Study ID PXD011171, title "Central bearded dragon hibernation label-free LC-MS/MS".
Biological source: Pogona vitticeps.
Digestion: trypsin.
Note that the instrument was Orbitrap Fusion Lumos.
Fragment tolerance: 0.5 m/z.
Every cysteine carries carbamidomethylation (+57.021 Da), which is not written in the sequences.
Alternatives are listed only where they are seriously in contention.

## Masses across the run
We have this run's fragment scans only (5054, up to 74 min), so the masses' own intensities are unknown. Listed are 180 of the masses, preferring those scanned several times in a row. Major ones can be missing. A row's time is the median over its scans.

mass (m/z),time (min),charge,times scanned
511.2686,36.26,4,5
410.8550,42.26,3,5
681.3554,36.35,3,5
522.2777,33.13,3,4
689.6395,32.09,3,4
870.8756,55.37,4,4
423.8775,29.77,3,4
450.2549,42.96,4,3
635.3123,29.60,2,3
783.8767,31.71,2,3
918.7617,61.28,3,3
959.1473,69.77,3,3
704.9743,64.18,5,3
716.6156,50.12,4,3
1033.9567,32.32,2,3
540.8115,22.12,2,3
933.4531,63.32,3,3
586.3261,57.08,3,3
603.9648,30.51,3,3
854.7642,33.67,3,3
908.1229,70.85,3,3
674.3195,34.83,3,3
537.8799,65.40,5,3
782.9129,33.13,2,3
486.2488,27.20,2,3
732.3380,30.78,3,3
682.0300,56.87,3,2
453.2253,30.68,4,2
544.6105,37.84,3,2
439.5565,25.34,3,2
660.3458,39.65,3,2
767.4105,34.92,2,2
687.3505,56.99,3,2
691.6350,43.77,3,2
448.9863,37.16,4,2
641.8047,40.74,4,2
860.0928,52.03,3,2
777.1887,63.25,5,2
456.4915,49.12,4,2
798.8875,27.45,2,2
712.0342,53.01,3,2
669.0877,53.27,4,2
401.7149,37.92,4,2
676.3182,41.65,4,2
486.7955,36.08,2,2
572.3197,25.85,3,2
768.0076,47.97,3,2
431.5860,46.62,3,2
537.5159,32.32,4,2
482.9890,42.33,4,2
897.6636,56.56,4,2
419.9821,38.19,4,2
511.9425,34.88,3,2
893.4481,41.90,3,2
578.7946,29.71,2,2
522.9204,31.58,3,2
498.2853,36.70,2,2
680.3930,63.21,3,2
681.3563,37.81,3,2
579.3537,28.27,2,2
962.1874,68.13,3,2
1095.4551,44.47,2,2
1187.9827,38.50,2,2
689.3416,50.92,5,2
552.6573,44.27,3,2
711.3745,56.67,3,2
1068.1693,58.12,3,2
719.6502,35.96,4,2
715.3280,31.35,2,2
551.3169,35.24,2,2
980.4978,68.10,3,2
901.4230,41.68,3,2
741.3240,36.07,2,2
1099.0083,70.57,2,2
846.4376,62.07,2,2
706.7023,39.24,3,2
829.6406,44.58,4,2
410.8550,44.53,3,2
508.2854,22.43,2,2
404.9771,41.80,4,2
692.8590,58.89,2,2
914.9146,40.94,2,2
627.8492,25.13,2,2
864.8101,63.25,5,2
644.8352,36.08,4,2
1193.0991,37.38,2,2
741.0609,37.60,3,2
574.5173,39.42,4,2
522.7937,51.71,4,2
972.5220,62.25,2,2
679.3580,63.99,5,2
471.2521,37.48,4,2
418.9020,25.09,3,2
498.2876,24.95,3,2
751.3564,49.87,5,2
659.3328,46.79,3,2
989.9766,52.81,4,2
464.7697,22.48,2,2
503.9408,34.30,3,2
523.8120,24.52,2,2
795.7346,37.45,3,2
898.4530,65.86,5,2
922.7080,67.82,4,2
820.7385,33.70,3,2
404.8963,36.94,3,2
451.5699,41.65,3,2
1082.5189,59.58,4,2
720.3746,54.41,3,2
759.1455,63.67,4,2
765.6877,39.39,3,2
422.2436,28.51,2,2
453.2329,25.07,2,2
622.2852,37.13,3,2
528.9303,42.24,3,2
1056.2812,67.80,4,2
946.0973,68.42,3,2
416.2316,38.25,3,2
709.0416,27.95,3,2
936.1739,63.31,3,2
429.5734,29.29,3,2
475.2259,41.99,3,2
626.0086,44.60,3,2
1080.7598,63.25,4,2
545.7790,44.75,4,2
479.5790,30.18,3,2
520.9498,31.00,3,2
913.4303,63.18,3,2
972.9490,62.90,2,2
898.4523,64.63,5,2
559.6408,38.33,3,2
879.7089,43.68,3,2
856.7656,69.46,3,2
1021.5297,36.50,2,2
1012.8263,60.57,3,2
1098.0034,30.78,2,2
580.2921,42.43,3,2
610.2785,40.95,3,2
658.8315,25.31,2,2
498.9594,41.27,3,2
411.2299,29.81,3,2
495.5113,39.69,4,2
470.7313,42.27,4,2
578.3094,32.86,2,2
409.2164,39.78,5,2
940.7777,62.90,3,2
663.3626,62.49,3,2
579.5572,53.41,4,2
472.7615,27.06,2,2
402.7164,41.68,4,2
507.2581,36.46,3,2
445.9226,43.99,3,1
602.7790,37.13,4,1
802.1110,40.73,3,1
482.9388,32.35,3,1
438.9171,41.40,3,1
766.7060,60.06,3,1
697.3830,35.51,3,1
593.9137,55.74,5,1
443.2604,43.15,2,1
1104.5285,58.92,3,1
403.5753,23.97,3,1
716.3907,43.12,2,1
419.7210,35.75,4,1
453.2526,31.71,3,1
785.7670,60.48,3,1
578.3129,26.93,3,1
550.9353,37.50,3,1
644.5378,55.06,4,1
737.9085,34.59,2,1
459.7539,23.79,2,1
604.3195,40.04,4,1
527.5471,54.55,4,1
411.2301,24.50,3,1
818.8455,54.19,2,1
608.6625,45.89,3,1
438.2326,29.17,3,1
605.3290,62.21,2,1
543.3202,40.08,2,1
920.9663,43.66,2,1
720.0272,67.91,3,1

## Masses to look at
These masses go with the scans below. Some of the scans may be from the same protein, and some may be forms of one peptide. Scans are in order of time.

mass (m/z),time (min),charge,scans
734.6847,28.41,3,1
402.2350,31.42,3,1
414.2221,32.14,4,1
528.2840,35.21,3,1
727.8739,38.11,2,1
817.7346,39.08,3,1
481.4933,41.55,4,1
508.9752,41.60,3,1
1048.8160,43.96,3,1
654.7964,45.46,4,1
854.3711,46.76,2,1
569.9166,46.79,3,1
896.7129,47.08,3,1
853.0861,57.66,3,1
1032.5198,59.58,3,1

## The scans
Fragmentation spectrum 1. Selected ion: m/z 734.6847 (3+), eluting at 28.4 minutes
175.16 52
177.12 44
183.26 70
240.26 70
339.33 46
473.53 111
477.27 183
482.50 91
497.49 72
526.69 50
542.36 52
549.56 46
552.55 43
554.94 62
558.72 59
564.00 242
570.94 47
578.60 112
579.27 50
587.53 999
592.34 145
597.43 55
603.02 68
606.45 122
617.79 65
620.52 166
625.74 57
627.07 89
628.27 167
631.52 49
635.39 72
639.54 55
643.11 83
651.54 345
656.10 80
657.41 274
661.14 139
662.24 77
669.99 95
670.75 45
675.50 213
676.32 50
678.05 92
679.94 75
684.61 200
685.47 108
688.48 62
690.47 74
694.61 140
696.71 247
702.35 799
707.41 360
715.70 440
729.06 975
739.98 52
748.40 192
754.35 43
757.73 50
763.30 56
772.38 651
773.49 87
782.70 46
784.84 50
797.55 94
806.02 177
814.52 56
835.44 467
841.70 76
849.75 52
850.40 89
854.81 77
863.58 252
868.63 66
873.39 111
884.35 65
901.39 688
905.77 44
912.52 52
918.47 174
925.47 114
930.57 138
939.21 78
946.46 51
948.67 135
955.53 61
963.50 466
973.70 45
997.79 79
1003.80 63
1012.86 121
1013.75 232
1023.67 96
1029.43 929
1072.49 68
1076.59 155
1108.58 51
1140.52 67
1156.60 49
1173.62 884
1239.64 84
Peak assignments: 587.53 -> y10²⁺ | 729.06 -> precursor-H2O³⁺ | 1029.43 -> b9 | 1173.62 -> y10 | 901.39 -> b8 | 772.38 -> b7 | 835.44 -> y7 | 963.50 -> y8 | 715.70 -> y12²⁺ | 707.41 -> y6 | 651.54 -> y11²⁺ | 657.41 -> b6 | 863.58 -> b15²⁺ | 564.00 -> b10²⁺ | 675.50 -> b12-H2O²⁺ | 684.61 -> b12²⁺ | 748.40 -> b13²⁺ | 477.27 -> y4 | 806.02 -> b14²⁺ | 620.52 -> b11²⁺ | 1076.59 -> y9 | 592.34 -> y5 | 930.57 -> y16²⁺ | 873.39 -> a8 | 1023.67 -> y18²⁺ | 482.50 -> y8²⁺ | 1239.64 -> b11 | 884.35 -> b8-NH3 | 175.16 -> y1 | 542.36 -> b5 | 946.46 -> y8-NH3 | 1108.58 -> b10-H2O | 1156.60 -> y10-NH3 | 754.35 -> b7-H2O
Proposed peptide: RGEAQDDEKPIQKDDSNTR
ID confidence: 99%
Protein: Eukaryotic translation initiation factor 3 subunit A (EIF3A, A0ABM5G1Q7)

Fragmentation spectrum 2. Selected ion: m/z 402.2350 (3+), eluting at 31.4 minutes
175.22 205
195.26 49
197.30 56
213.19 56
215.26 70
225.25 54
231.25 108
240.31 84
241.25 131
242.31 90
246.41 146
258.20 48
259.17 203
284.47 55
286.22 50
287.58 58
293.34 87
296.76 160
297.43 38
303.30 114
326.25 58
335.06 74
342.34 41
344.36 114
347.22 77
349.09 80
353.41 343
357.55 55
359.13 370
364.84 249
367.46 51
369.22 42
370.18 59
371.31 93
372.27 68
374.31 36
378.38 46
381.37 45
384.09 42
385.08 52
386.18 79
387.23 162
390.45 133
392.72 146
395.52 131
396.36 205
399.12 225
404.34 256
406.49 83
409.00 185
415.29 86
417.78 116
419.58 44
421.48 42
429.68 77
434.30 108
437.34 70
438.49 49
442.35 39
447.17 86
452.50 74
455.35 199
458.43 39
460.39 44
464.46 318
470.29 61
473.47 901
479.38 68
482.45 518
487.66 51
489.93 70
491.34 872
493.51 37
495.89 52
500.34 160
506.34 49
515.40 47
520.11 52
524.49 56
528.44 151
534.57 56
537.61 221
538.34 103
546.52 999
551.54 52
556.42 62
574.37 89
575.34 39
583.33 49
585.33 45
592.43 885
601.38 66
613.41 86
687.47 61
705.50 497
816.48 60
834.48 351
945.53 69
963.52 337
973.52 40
Peak assignments: 546.52 -> y9²⁺ | 592.43 -> y5 | 491.34 -> y4 | 482.45 -> y8²⁺ | 705.50 -> y6 | 834.48 -> y7 | 353.41 -> y6²⁺ | 963.52 -> y8 | 404.34 -> y3 | 364.84 -> y9³⁺ | 396.36 -> precursor-H2O³⁺ | 175.22 -> y1 | 296.76 -> y5²⁺ | 500.34 -> b4 | 246.41 -> y4²⁺ | 417.78 -> y7²⁺ | 303.30 -> y2 | 344.36 -> y6-H2O²⁺ or b9³⁺ | 371.31 -> b3 | 574.37 -> y5-H2O | 613.41 -> b5 | 225.25 -> b2-NH3 | 286.22 -> y2-NH3
Proposed peptide: LKEELTSTKR
ID confidence: 99%
Protein: Endoplasmic reticulum transmembrane protein (BCAP31, A0A6J0TJQ0)

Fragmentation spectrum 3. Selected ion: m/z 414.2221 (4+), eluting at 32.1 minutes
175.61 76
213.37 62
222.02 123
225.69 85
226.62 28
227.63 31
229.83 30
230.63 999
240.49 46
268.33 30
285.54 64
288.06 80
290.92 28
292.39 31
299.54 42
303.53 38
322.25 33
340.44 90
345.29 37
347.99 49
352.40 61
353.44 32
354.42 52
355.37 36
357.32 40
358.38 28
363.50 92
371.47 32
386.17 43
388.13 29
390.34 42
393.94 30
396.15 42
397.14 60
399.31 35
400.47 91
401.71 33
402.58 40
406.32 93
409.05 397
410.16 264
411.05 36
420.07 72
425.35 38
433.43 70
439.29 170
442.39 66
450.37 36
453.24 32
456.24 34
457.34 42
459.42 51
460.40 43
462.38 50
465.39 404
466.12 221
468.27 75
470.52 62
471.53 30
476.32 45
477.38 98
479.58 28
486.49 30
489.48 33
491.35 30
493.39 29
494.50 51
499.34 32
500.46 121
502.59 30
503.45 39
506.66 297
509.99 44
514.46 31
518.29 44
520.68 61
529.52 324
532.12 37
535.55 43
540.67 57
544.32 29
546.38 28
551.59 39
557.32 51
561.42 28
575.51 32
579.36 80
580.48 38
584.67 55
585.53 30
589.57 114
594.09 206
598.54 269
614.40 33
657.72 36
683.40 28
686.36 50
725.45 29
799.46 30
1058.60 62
Peak assignments: 465.39 -> b8²⁺ | 409.05 -> b7²⁺ | 598.54 -> b10-H2O²⁺ | 477.38 -> y7²⁺ | 363.50 -> y5²⁺ | 614.40 -> b5
Proposed peptide: GFRRPSDLRQHER
ID confidence: 95%
Protein: Zinc finger protein 319 (ZNF319, A0ABM5EU17)

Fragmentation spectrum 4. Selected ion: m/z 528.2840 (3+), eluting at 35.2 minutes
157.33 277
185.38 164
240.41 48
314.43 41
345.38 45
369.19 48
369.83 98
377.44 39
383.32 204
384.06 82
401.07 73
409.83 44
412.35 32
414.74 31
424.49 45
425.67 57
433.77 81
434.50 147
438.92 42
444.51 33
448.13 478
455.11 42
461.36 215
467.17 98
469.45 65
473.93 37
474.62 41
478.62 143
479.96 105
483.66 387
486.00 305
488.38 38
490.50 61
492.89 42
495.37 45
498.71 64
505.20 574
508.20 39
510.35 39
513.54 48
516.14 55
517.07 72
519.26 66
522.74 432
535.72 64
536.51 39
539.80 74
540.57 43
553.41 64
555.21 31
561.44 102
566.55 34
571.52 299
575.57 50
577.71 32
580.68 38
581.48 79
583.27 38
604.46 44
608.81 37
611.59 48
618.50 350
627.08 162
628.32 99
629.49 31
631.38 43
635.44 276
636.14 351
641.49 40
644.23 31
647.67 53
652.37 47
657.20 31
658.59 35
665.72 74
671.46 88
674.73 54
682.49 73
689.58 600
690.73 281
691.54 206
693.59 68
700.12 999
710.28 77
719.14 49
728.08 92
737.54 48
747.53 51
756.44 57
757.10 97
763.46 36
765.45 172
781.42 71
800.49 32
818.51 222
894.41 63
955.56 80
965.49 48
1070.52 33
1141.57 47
Peak assignments: 700.12 -> y12²⁺ | 689.58 -> y6 | 505.20 -> y4 | 448.13 -> b8²⁺ | 522.74 -> precursor-H2O³⁺ | 483.66 -> b9²⁺ | 618.50 -> y5 | 571.52 -> y10²⁺ | 690.73 -> y6 iso1 | 157.33 -> a2 | 635.44 -> y11²⁺ | 818.51 -> y7 | 383.32 -> b7²⁺ | 765.45 -> b7 | 185.38 -> b2 | 434.50 -> y3 | 478.62 -> y8²⁺ | 479.96 -> b13³⁺ | 467.17 -> y12³⁺ | 671.46 -> y6-H2O | 955.56 -> y8 | 894.41 -> b8 | 965.49 -> b9 | 1141.57 -> y10 | 495.37 -> b5-H2O | 409.83 -> y7²⁺ | 1070.52 -> y9
Proposed peptide: ALEKADHEALAMRK
ID confidence: 99%
Protein: Endoplasmic reticulum transmembrane protein (BCAP31, A0A6J0TJQ0)

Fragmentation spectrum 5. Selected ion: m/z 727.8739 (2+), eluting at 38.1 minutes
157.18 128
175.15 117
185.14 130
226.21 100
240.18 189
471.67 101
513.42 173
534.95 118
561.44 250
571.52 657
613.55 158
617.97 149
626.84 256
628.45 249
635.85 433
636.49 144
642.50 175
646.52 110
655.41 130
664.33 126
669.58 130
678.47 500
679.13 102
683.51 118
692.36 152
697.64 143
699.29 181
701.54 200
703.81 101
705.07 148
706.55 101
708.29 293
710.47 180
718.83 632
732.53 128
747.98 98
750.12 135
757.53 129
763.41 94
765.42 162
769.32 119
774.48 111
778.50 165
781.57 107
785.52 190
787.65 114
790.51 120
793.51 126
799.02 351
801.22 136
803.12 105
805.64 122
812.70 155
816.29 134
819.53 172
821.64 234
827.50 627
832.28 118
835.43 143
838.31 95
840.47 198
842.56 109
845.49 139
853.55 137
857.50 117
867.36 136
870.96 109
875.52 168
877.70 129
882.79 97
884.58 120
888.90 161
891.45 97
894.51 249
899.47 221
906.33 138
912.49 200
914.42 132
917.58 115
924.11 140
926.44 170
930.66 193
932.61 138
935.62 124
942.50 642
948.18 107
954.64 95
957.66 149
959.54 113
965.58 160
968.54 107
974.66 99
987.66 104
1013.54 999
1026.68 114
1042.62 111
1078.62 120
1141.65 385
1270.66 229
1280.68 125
Relative to scan 4, the neutral mass is about 128.10 Da lighter. Shared peaks include scan 4's b2, b7, b8 and b9. Moved by the same mass, divided by the ion's charge: that scan's y6 to 561.44 (y5 here), y8 to 827.50 (y7 here), y9 to 942.50 (y8 here), y10 to 1013.54 (y9 here), y11²⁺ to 571.52 (y10²⁺ here).
Peak assignments: 1013.54 -> y9 | 571.52 -> y10²⁺ | 942.50 -> y8 | 718.83 -> precursor-H2O²⁺ | 827.50 -> y7 | 635.85 -> y11²⁺ | 1141.65 -> y10 | 561.44 -> y5 | 894.51 -> b8 | 628.45 -> b6 | 1270.66 -> y11 | 513.42 -> b5 | 765.42 -> b7 | 965.58 -> b9 | 185.14 -> b2 | 157.18 -> a2 or y1-H2O | 1280.68 -> b12 | 1078.62 -> b10 | 175.15 -> y1
Proposed peptide: ALEKADHEALAMR
ID confidence: 99%
Protein: Endoplasmic reticulum transmembrane protein (BCAP31, A0A6J0TJQ0)

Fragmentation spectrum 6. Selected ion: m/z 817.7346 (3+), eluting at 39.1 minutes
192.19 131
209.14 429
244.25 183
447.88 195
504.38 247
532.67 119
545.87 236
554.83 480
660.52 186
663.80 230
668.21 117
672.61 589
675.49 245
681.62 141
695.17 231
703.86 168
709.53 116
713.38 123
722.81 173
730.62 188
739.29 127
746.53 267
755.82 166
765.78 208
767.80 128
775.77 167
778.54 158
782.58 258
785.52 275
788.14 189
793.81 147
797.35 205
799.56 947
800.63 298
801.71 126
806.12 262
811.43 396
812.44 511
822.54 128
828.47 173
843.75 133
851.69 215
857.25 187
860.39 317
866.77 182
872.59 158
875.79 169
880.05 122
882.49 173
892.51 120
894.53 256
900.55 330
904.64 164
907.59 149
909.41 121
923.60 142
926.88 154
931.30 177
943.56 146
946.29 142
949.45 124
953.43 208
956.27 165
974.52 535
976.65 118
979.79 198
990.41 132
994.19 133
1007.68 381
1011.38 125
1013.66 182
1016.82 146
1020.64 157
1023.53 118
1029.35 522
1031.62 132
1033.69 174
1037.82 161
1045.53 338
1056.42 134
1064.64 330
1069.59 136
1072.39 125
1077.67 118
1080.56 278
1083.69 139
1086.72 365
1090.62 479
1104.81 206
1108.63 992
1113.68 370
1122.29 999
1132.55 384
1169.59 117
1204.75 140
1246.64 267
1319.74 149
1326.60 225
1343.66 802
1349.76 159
Peak assignments: 1122.29 -> y21²⁺ | 1108.63 -> b10 | 1343.66 -> y13 | 672.61 -> y13²⁺ | 974.52 -> y9 | 1029.35 -> y19²⁺ | 554.83 -> b10²⁺ | 1090.62 -> b10-H2O | 209.14 -> b2 | 1132.55 -> y11 | 1007.68 -> b9 | 1086.72 -> y20²⁺ | 1045.53 -> y10 | 900.55 -> y17²⁺ | 860.39 -> y8 | 746.53 -> y7 | 1246.64 -> y12 | 894.53 -> b8 | 504.38 -> b9²⁺ | 675.49 -> y6 | 953.43 -> b18²⁺ | 1104.81 -> b21²⁺ | 447.88 -> b8²⁺ | 660.52 -> b12²⁺ | 244.25 -> y2 | 722.81 -> y14²⁺ | 703.86 -> b13²⁺ | 1319.74 -> b12
Proposed peptide: AHADTRIELTPNSANNAEQSSPK
ID confidence: 99%
Protein: Protein NDRG1 isoform X1 (NDRG1, A0ABM5GCS0)

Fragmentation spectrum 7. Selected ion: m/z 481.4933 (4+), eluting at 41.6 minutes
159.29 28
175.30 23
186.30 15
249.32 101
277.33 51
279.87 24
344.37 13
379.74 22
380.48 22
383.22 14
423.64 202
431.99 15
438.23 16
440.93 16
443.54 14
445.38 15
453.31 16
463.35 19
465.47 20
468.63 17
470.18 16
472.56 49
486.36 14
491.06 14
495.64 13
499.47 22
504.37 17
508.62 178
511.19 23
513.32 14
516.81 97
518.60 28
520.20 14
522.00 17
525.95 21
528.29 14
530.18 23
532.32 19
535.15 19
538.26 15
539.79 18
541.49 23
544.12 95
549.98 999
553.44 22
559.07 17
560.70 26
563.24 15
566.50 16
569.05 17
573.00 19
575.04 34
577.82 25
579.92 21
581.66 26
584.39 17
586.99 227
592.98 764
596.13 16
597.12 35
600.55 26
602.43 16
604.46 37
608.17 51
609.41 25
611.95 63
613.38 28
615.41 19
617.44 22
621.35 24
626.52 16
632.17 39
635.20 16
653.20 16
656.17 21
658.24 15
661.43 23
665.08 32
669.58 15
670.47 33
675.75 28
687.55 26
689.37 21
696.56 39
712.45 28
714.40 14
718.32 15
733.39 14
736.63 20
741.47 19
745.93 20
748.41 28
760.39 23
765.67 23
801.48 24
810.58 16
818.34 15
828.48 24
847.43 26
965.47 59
Peak assignments: 549.98 -> y14³⁺ | 592.98 -> y15³⁺ | 423.64 -> y7²⁺ | 508.62 -> y9²⁺ | 249.32 -> a2 | 516.81 -> y13³⁺ | 965.47 -> b8 | 696.56 -> y12²⁺ | 748.41 -> b6 | 661.43 -> b5 | 175.30 -> y1
Proposed peptide: FEVRESCGLSAEQVRR
ID confidence: 99%
Protein: Calcium-transporting ATPase (ATP2A3, A0ABM5EN27)

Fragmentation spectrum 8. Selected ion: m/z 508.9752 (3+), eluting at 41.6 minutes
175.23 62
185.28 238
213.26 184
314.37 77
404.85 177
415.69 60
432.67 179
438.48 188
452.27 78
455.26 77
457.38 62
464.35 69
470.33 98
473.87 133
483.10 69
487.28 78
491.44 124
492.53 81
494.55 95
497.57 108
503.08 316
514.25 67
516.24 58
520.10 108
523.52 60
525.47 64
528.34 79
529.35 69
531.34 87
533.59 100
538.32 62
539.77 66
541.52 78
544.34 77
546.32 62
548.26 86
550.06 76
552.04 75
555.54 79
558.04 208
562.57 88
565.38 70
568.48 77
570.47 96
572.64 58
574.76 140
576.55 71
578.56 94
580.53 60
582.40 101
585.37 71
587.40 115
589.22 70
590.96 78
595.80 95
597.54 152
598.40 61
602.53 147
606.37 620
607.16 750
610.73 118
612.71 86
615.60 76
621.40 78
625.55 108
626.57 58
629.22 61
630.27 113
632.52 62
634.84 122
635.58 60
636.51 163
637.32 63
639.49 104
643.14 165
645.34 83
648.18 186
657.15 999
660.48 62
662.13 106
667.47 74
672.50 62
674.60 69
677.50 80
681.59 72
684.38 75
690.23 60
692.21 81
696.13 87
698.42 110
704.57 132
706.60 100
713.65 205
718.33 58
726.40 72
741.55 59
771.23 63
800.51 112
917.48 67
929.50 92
Peak assignments: 657.15 -> y13²⁺ | 606.37 -> y12²⁺ | 503.08 -> precursor-H2O³⁺ | 558.04 -> y11²⁺ | 713.65 -> y14²⁺ | 438.48 -> y13³⁺ | 213.26 -> b2 | 404.85 -> y12³⁺ | 630.27 -> y6 | 800.51 -> y8 | 929.50 -> y9 | 314.37 -> b3
Proposed peptide: VLTPGKEGLKNLAGK
ID confidence: 99%
Protein: Vesicular glutamate transporter 2 (SLC17A6, A0A6J0USS8)

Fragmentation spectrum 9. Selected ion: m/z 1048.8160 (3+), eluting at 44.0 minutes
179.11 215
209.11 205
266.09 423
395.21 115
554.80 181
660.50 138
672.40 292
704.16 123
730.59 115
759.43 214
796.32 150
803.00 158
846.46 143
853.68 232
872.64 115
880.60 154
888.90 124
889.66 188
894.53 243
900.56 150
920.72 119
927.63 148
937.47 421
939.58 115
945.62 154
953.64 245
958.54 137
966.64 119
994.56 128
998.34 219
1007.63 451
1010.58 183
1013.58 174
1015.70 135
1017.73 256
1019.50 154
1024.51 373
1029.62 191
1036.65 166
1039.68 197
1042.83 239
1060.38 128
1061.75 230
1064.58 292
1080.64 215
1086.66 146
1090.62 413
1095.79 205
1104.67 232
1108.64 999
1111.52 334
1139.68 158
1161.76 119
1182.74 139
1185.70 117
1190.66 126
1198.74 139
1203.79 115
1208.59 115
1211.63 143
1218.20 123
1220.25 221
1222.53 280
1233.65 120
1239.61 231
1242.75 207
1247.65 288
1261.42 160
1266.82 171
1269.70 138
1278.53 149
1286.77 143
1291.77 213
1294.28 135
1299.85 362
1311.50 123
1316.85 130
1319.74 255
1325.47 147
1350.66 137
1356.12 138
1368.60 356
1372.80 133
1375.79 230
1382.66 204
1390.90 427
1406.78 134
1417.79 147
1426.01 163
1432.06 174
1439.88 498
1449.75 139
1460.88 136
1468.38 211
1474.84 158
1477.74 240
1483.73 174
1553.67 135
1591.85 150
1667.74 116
Against scan 6, the neutral mass is about 693.24 Da heavier. Recurring here: scan 6's b8, b9, b10, b12, b12²⁺, b13²⁺, b18²⁺ and b21²⁺. Shifted by that mass: scan 6's y2 to 937.47 (y8 here), y6 to 1368.60 (y12 here), y7 to 1439.88 (y13 here), y8 to 1553.67 (y14 here), y9 to 1667.74 (y15 here).
Peak assignments: 1108.64 -> b10 | 1439.88 -> y13 | 1007.63 -> b9 | 1390.90 -> b26²⁺ | 266.09 -> y2 | 937.47 -> y8 | 1090.62 -> b10-H2O | 1024.51 -> y9 | 1368.60 -> y12 | 1111.52 -> y10 | 1222.53 -> y11-NH3 | 1017.73 -> b19²⁺ | 1319.74 -> b12 | 953.64 -> b18²⁺ | 894.53 -> b8 | 1477.74 -> b14 | 853.68 -> b16²⁺ | 1104.67 -> b21²⁺ | 1239.61 -> y11 | 1375.79 -> y25²⁺ | 179.11 -> y1 | 1080.64 -> a10 | 1291.77 -> a12 | 209.11 -> b2 | 1483.73 -> b28²⁺ | 1474.84 -> b28-H2O²⁺ | 1591.85 -> b15 | 1325.47 -> y24²⁺ | 660.50 -> b12²⁺ | 1350.66 -> y12-H2O | 1553.67 -> y14 | 1406.78 -> b13 | 1190.66 -> y22²⁺ | 704.16 -> b13²⁺ | 1667.74 -> y15 | 730.59 -> b14-H2O²⁺ | 395.21 -> b4
Proposed peptide: AHADTRIELTPNSANNAEQSSPKSMEVSC
ID confidence: 99%
Protein: Protein NDRG1 isoform X1 (NDRG1, A0ABM5GCS0)

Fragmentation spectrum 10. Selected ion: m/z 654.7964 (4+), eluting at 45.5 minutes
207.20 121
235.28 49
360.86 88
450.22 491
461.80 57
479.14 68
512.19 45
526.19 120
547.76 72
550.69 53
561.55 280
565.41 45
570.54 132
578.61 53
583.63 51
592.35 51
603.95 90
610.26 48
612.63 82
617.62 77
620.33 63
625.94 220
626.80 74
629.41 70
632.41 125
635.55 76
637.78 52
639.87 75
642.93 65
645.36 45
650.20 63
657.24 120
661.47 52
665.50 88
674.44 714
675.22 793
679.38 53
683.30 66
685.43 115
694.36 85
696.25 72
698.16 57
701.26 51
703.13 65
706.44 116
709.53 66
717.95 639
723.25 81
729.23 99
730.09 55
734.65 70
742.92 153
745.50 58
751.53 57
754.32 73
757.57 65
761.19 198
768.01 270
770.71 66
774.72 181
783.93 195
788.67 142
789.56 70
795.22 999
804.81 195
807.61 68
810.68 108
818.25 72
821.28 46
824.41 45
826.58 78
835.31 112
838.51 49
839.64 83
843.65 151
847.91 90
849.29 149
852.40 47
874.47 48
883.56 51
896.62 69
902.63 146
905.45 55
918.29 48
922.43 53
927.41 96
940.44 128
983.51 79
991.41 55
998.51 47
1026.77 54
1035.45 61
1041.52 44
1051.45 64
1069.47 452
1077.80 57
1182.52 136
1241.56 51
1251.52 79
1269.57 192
Peak assignments: 675.22 -> b12-H2O²⁺ or b12-NH3²⁺ | 674.44 -> y12²⁺ | 717.95 -> y13²⁺ | 450.22 -> y12³⁺ | 1069.47 -> b9 | 561.55 -> y10²⁺ | 625.94 -> y11²⁺ | 761.19 -> y20³⁺ | 783.93 -> b14²⁺ | 1269.57 -> b11 | 774.72 -> y14²⁺ or b14-H2O²⁺ | 849.29 -> y22³⁺ | 1182.52 -> b10 | 940.44 -> b8 | 207.20 -> a2 | 835.31 -> y7 | 847.91 -> b15²⁺ | 360.86 -> y6²⁺ | 665.50 -> y12-H2O²⁺ | 896.62 -> y16²⁺ | 1051.45 -> b9-H2O | 235.28 -> b2
Proposed peptide: AYTGREFDELSPEAQSDACRSAR
ID confidence: 99%
Protein: Calcium-transporting ATPase (ATP2A3, A0ABM5EN27)

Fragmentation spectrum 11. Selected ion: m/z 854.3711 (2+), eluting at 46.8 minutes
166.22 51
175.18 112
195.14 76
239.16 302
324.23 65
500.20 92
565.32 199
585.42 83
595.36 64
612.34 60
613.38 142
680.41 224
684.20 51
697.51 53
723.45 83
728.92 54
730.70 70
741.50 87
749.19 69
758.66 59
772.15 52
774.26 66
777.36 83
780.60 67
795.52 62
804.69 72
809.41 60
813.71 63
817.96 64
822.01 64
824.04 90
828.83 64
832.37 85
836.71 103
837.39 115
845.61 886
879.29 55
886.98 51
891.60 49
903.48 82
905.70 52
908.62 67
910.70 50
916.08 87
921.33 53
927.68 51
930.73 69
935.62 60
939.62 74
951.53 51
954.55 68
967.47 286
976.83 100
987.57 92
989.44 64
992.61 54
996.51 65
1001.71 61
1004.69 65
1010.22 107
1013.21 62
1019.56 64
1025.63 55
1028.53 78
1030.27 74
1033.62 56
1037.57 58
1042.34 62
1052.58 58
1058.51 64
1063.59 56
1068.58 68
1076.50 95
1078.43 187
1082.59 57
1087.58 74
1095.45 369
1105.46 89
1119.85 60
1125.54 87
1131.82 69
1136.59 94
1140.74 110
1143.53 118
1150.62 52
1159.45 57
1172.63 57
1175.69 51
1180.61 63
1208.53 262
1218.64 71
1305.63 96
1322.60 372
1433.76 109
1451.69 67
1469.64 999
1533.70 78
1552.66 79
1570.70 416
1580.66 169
Peak assignments: 1469.64 -> y12 | 845.61 -> precursor-H2O²⁺ | 1570.70 -> y13 | 1322.60 -> y11 | 1095.45 -> y9 | 239.16 -> b2 | 967.47 -> y8 | 1208.53 -> y10 | 680.41 -> y5 | 565.32 -> y4 | 1078.43 -> y9-NH3 | 613.38 -> b5 | 1143.53 -> b10 | 175.18 -> y1 | 1305.63 -> y11-NH3 | 500.20 -> b4 | 1125.54 -> b10-H2O | 741.50 -> b6 | 723.45 -> b6-H2O | 585.42 -> a5 | 777.36 -> y6-H2O | 1552.66 -> y13-H2O | 1028.53 -> b9 | 1533.70 -> b13 | 1451.69 -> y12-H2O | 595.36 -> b5-H2O
Proposed peptide: HTFNIQDGDDFQDR
ID confidence: 99%
Protein: Thioredoxin, mitochondrial isoform X1 (TXN2, A0ABM5GEU5)

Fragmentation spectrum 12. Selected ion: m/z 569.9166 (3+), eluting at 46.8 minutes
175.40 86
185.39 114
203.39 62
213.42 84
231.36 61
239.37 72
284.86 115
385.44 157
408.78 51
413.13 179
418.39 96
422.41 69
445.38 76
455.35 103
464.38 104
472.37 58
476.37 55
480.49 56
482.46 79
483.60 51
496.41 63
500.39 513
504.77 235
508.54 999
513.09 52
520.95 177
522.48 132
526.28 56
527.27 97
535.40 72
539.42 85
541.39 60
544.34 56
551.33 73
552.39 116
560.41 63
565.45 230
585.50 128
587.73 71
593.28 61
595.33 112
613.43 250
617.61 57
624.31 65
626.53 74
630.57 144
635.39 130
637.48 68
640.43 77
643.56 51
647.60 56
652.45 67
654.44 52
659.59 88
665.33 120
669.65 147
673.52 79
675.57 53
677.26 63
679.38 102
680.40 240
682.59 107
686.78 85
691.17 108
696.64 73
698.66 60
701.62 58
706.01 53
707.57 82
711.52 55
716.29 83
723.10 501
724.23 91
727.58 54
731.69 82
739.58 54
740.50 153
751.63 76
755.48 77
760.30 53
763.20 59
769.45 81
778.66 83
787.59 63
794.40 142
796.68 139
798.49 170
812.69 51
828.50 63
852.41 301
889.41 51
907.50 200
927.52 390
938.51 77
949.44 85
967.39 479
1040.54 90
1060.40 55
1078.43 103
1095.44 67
Same neutral mass as scan 11, at another charge and at about the same time. Recurring here: scan 11's b2, b4, b5, y1, y4, y5, y8 and y9.
Peak assignments: 500.39 -> b4 | 967.39 -> y8 | 852.41 -> y7 | 613.43 -> b5 | 680.40 -> y5 | 565.45 -> y4 | 595.33 -> b5-H2O | 418.39 -> y3 | 175.40 -> y1 | 239.37 -> b2 | 1095.44 -> y9
Proposed peptide: HTFNIQDGDDFQDR
ID confidence: 99%
Protein: Thioredoxin, mitochondrial isoform X1 (TXN2, A0ABM5GEU5)

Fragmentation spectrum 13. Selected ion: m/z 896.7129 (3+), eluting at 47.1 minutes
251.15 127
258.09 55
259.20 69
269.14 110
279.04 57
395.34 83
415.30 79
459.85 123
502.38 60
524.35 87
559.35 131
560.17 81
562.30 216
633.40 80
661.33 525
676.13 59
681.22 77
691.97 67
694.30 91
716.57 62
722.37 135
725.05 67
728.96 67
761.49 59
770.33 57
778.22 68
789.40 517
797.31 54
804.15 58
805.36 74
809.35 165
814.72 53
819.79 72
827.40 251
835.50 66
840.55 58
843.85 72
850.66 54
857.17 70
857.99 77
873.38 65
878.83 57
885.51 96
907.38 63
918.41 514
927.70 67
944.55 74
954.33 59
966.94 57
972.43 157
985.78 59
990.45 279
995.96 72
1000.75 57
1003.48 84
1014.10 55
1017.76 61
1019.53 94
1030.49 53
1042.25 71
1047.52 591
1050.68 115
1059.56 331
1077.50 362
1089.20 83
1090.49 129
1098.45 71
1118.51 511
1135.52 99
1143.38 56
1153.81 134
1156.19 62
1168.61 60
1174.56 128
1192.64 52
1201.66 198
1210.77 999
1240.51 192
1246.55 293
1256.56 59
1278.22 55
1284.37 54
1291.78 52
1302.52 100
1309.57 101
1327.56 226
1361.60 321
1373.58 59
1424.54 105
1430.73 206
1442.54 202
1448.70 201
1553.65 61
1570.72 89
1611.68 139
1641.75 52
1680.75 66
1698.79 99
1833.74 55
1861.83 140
Peak assignments: 1210.77 -> b20²⁺ | 1047.52 -> b8 | 661.33 -> b5 | 789.40 -> b6 | 918.41 -> b7 | 1118.51 -> b9 | 1077.50 -> y9 | 1361.60 -> b11 | 1246.55 -> b10 | 990.45 -> y8 | 827.40 -> y7 | 1327.56 -> y11 | 562.30 -> b4 | 1442.54 -> y12 | 1448.70 -> b12 | 1201.66 -> b20-H2O²⁺ | 1240.51 -> y10 | 809.35 -> y7-H2O | 972.43 -> y8-H2O | 1861.83 -> b15 | 1611.68 -> b13 | 1090.49 -> a9 | 251.15 -> y2-H2O | 459.85 -> b7²⁺ | 269.14 -> y2 | 1424.54 -> y12-H2O | 1309.57 -> y11-H2O | 1698.79 -> b14 | 1019.53 -> a8 | 1570.72 -> y13 | 524.35 -> b8²⁺ | 395.34 -> b6²⁺ | 633.40 -> a5 | 415.30 -> b3 | 725.05 -> b12²⁺ | 1680.75 -> b14-H2O | 1553.65 -> y13-NH3 | 258.09 -> a2 | 797.31 -> b13-H2O²⁺ | 1030.49 -> b8-NH3 | 1641.75 -> y14
Proposed peptide: REEFVQEEAQDSYSYKEGEDYS
ID confidence: 99%
Protein: Vesicular glutamate transporter 2 (SLC17A6, A0A6J0USS8)

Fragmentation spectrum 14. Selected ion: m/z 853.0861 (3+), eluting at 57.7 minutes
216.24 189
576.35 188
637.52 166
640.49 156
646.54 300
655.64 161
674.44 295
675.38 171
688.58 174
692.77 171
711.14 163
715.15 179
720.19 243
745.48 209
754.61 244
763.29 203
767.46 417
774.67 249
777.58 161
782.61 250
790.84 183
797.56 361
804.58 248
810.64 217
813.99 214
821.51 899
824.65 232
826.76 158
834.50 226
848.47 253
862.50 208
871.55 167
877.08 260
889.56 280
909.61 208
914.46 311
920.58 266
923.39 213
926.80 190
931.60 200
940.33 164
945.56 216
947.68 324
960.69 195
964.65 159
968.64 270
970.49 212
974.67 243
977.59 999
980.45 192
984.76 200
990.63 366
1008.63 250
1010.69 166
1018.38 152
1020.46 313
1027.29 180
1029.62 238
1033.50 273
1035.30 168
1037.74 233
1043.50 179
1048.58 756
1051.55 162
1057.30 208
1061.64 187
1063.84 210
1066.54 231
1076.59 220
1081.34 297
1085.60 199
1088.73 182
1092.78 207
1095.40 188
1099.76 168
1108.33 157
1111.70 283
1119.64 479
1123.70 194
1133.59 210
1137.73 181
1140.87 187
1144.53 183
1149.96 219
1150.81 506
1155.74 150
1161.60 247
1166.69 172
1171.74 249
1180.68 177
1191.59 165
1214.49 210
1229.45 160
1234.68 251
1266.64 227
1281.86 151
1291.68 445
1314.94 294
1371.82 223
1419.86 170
Peak assignments: 977.59 -> y9 | 821.51 -> y7 | 1048.58 -> y10 | 1119.64 -> y11 | 1291.68 -> b12 | 990.63 -> y18²⁺ | 646.54 -> b12²⁺ | 674.44 -> y6 | 1033.50 -> b10 | 920.58 -> y8 | 1171.74 -> y22²⁺ | 720.19 -> b13²⁺ | 1266.64 -> y12 | 834.50 -> b8 | 862.50 -> y16²⁺ | 926.80 -> y17²⁺ | 216.24 -> b2 | 790.84 -> b15²⁺ | 675.38 -> y6 iso1 | 637.52 -> b12-H2O²⁺
Proposed peptide: NTGASFQKAQEEFAAGVFSNQAVR
ID confidence: 99%
Protein: Secretory carrier-associated membrane protein (CLK2, A0ABM5F4I6)

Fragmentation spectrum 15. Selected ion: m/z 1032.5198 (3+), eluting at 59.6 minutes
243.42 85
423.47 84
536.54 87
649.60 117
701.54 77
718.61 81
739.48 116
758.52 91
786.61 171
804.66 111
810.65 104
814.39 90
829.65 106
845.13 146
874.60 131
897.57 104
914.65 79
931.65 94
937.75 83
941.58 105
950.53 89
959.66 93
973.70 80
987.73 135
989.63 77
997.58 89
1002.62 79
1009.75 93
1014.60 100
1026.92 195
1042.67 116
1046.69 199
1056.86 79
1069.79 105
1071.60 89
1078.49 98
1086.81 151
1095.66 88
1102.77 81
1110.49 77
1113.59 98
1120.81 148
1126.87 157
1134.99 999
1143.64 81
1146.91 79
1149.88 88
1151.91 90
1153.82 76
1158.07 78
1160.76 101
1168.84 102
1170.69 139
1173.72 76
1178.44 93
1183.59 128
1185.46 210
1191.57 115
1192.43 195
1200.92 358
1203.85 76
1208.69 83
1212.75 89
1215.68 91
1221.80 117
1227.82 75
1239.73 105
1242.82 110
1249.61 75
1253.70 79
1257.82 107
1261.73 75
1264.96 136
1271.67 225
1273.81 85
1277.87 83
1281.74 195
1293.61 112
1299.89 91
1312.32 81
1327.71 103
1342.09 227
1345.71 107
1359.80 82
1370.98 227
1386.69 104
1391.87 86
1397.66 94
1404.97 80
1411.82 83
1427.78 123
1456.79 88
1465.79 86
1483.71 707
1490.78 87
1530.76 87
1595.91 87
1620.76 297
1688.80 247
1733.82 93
Peak assignments: 1134.99 -> y20²⁺ | 1483.71 -> y13 | 1620.76 -> y14 | 1370.98 -> y25²⁺ | 1271.67 -> y11 | 1026.92 -> precursor-H2O³⁺ | 1086.81 -> y19²⁺ | 1120.81 -> b11 | 1170.69 -> y10 | 739.48 -> y6 | 1042.67 -> y9 | 1191.57 -> y21²⁺ | 941.58 -> y8 | 1386.69 -> y12 | 1733.82 -> y15 | 1253.70 -> y11-H2O | 1249.61 -> b12
Proposed peptide: QNLGPGFLPPVELIHPDTQTSDVQYSSR
ID confidence: 99%
Protein: UPF0606 protein KIAA1549 homolog isoform X1 (KIAA1549, A0A6J0U817)

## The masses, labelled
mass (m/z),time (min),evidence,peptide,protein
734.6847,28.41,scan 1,RGEAQDDEKPIQKDDSNTR,EIF3A
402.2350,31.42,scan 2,LKEELTSTKR,BCAP31
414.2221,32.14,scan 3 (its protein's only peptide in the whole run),GFRRPSDLRQHER,ZNF319 (rests on one peptide)
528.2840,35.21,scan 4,ALEKADHEALAMRK,BCAP31
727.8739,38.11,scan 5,ALEKADHEALAMR,BCAP31
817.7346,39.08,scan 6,AHADTRIELTPNSANNAEQSSPK,NDRG1
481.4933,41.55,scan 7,FEVRESCGLSAEQVRR,ATP2A3
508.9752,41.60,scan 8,VLTPGKEGLKNLAGK,SLC17A6
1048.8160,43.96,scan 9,AHADTRIELTPNSANNAEQSSPKSMEVSC,NDRG1
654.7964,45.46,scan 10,AYTGREFDELSPEAQSDACRSAR,ATP2A3
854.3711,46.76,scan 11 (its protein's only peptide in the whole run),HTFNIQDGDDFQDR,TXN2 (rests on one peptide)
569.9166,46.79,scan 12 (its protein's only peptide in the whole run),HTFNIQDGDDFQDR,TXN2 (rests on one peptide)
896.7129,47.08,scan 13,REEFVQEEAQDSYSYKEGEDYS,SLC17A6
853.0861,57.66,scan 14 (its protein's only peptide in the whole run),NTGASFQKAQEEFAAGVFSNQAVR,CLK2 (rests on one peptide)
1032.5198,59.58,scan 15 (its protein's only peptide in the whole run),QNLGPGFLPPVELIHPDTQTSDVQYSSR,UPF0606 protein KIAA1549 homolog isoform X1 (A0A6J0U817) (rests on one peptide)

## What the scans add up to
- Scans 2, 4 and 5: 3 peptides of Endoplasmic reticulum transmembrane protein (BCAP31, A0A6J0TJQ0). These scans cover residues 192-215 of its 247 residues.
- Scans 6 and 9: 2 peptides of Protein NDRG1 isoform X1 (NDRG1, A0ABM5GCS0). These scans cover residues 387-415 of its 415 residues.
- Scans 7 and 10: 2 peptides of Calcium-transporting ATPase (ATP2A3, A0ABM5EN27). These scans cover residues 142-157 and 778-800 of its 1125 residues.
- Scans 8 and 13: 2 peptides of Vesicular glutamate transporter 2 (SLC17A6, A0A6J0USS8). These scans cover residues 8-22 and 561-582 of its 582 residues.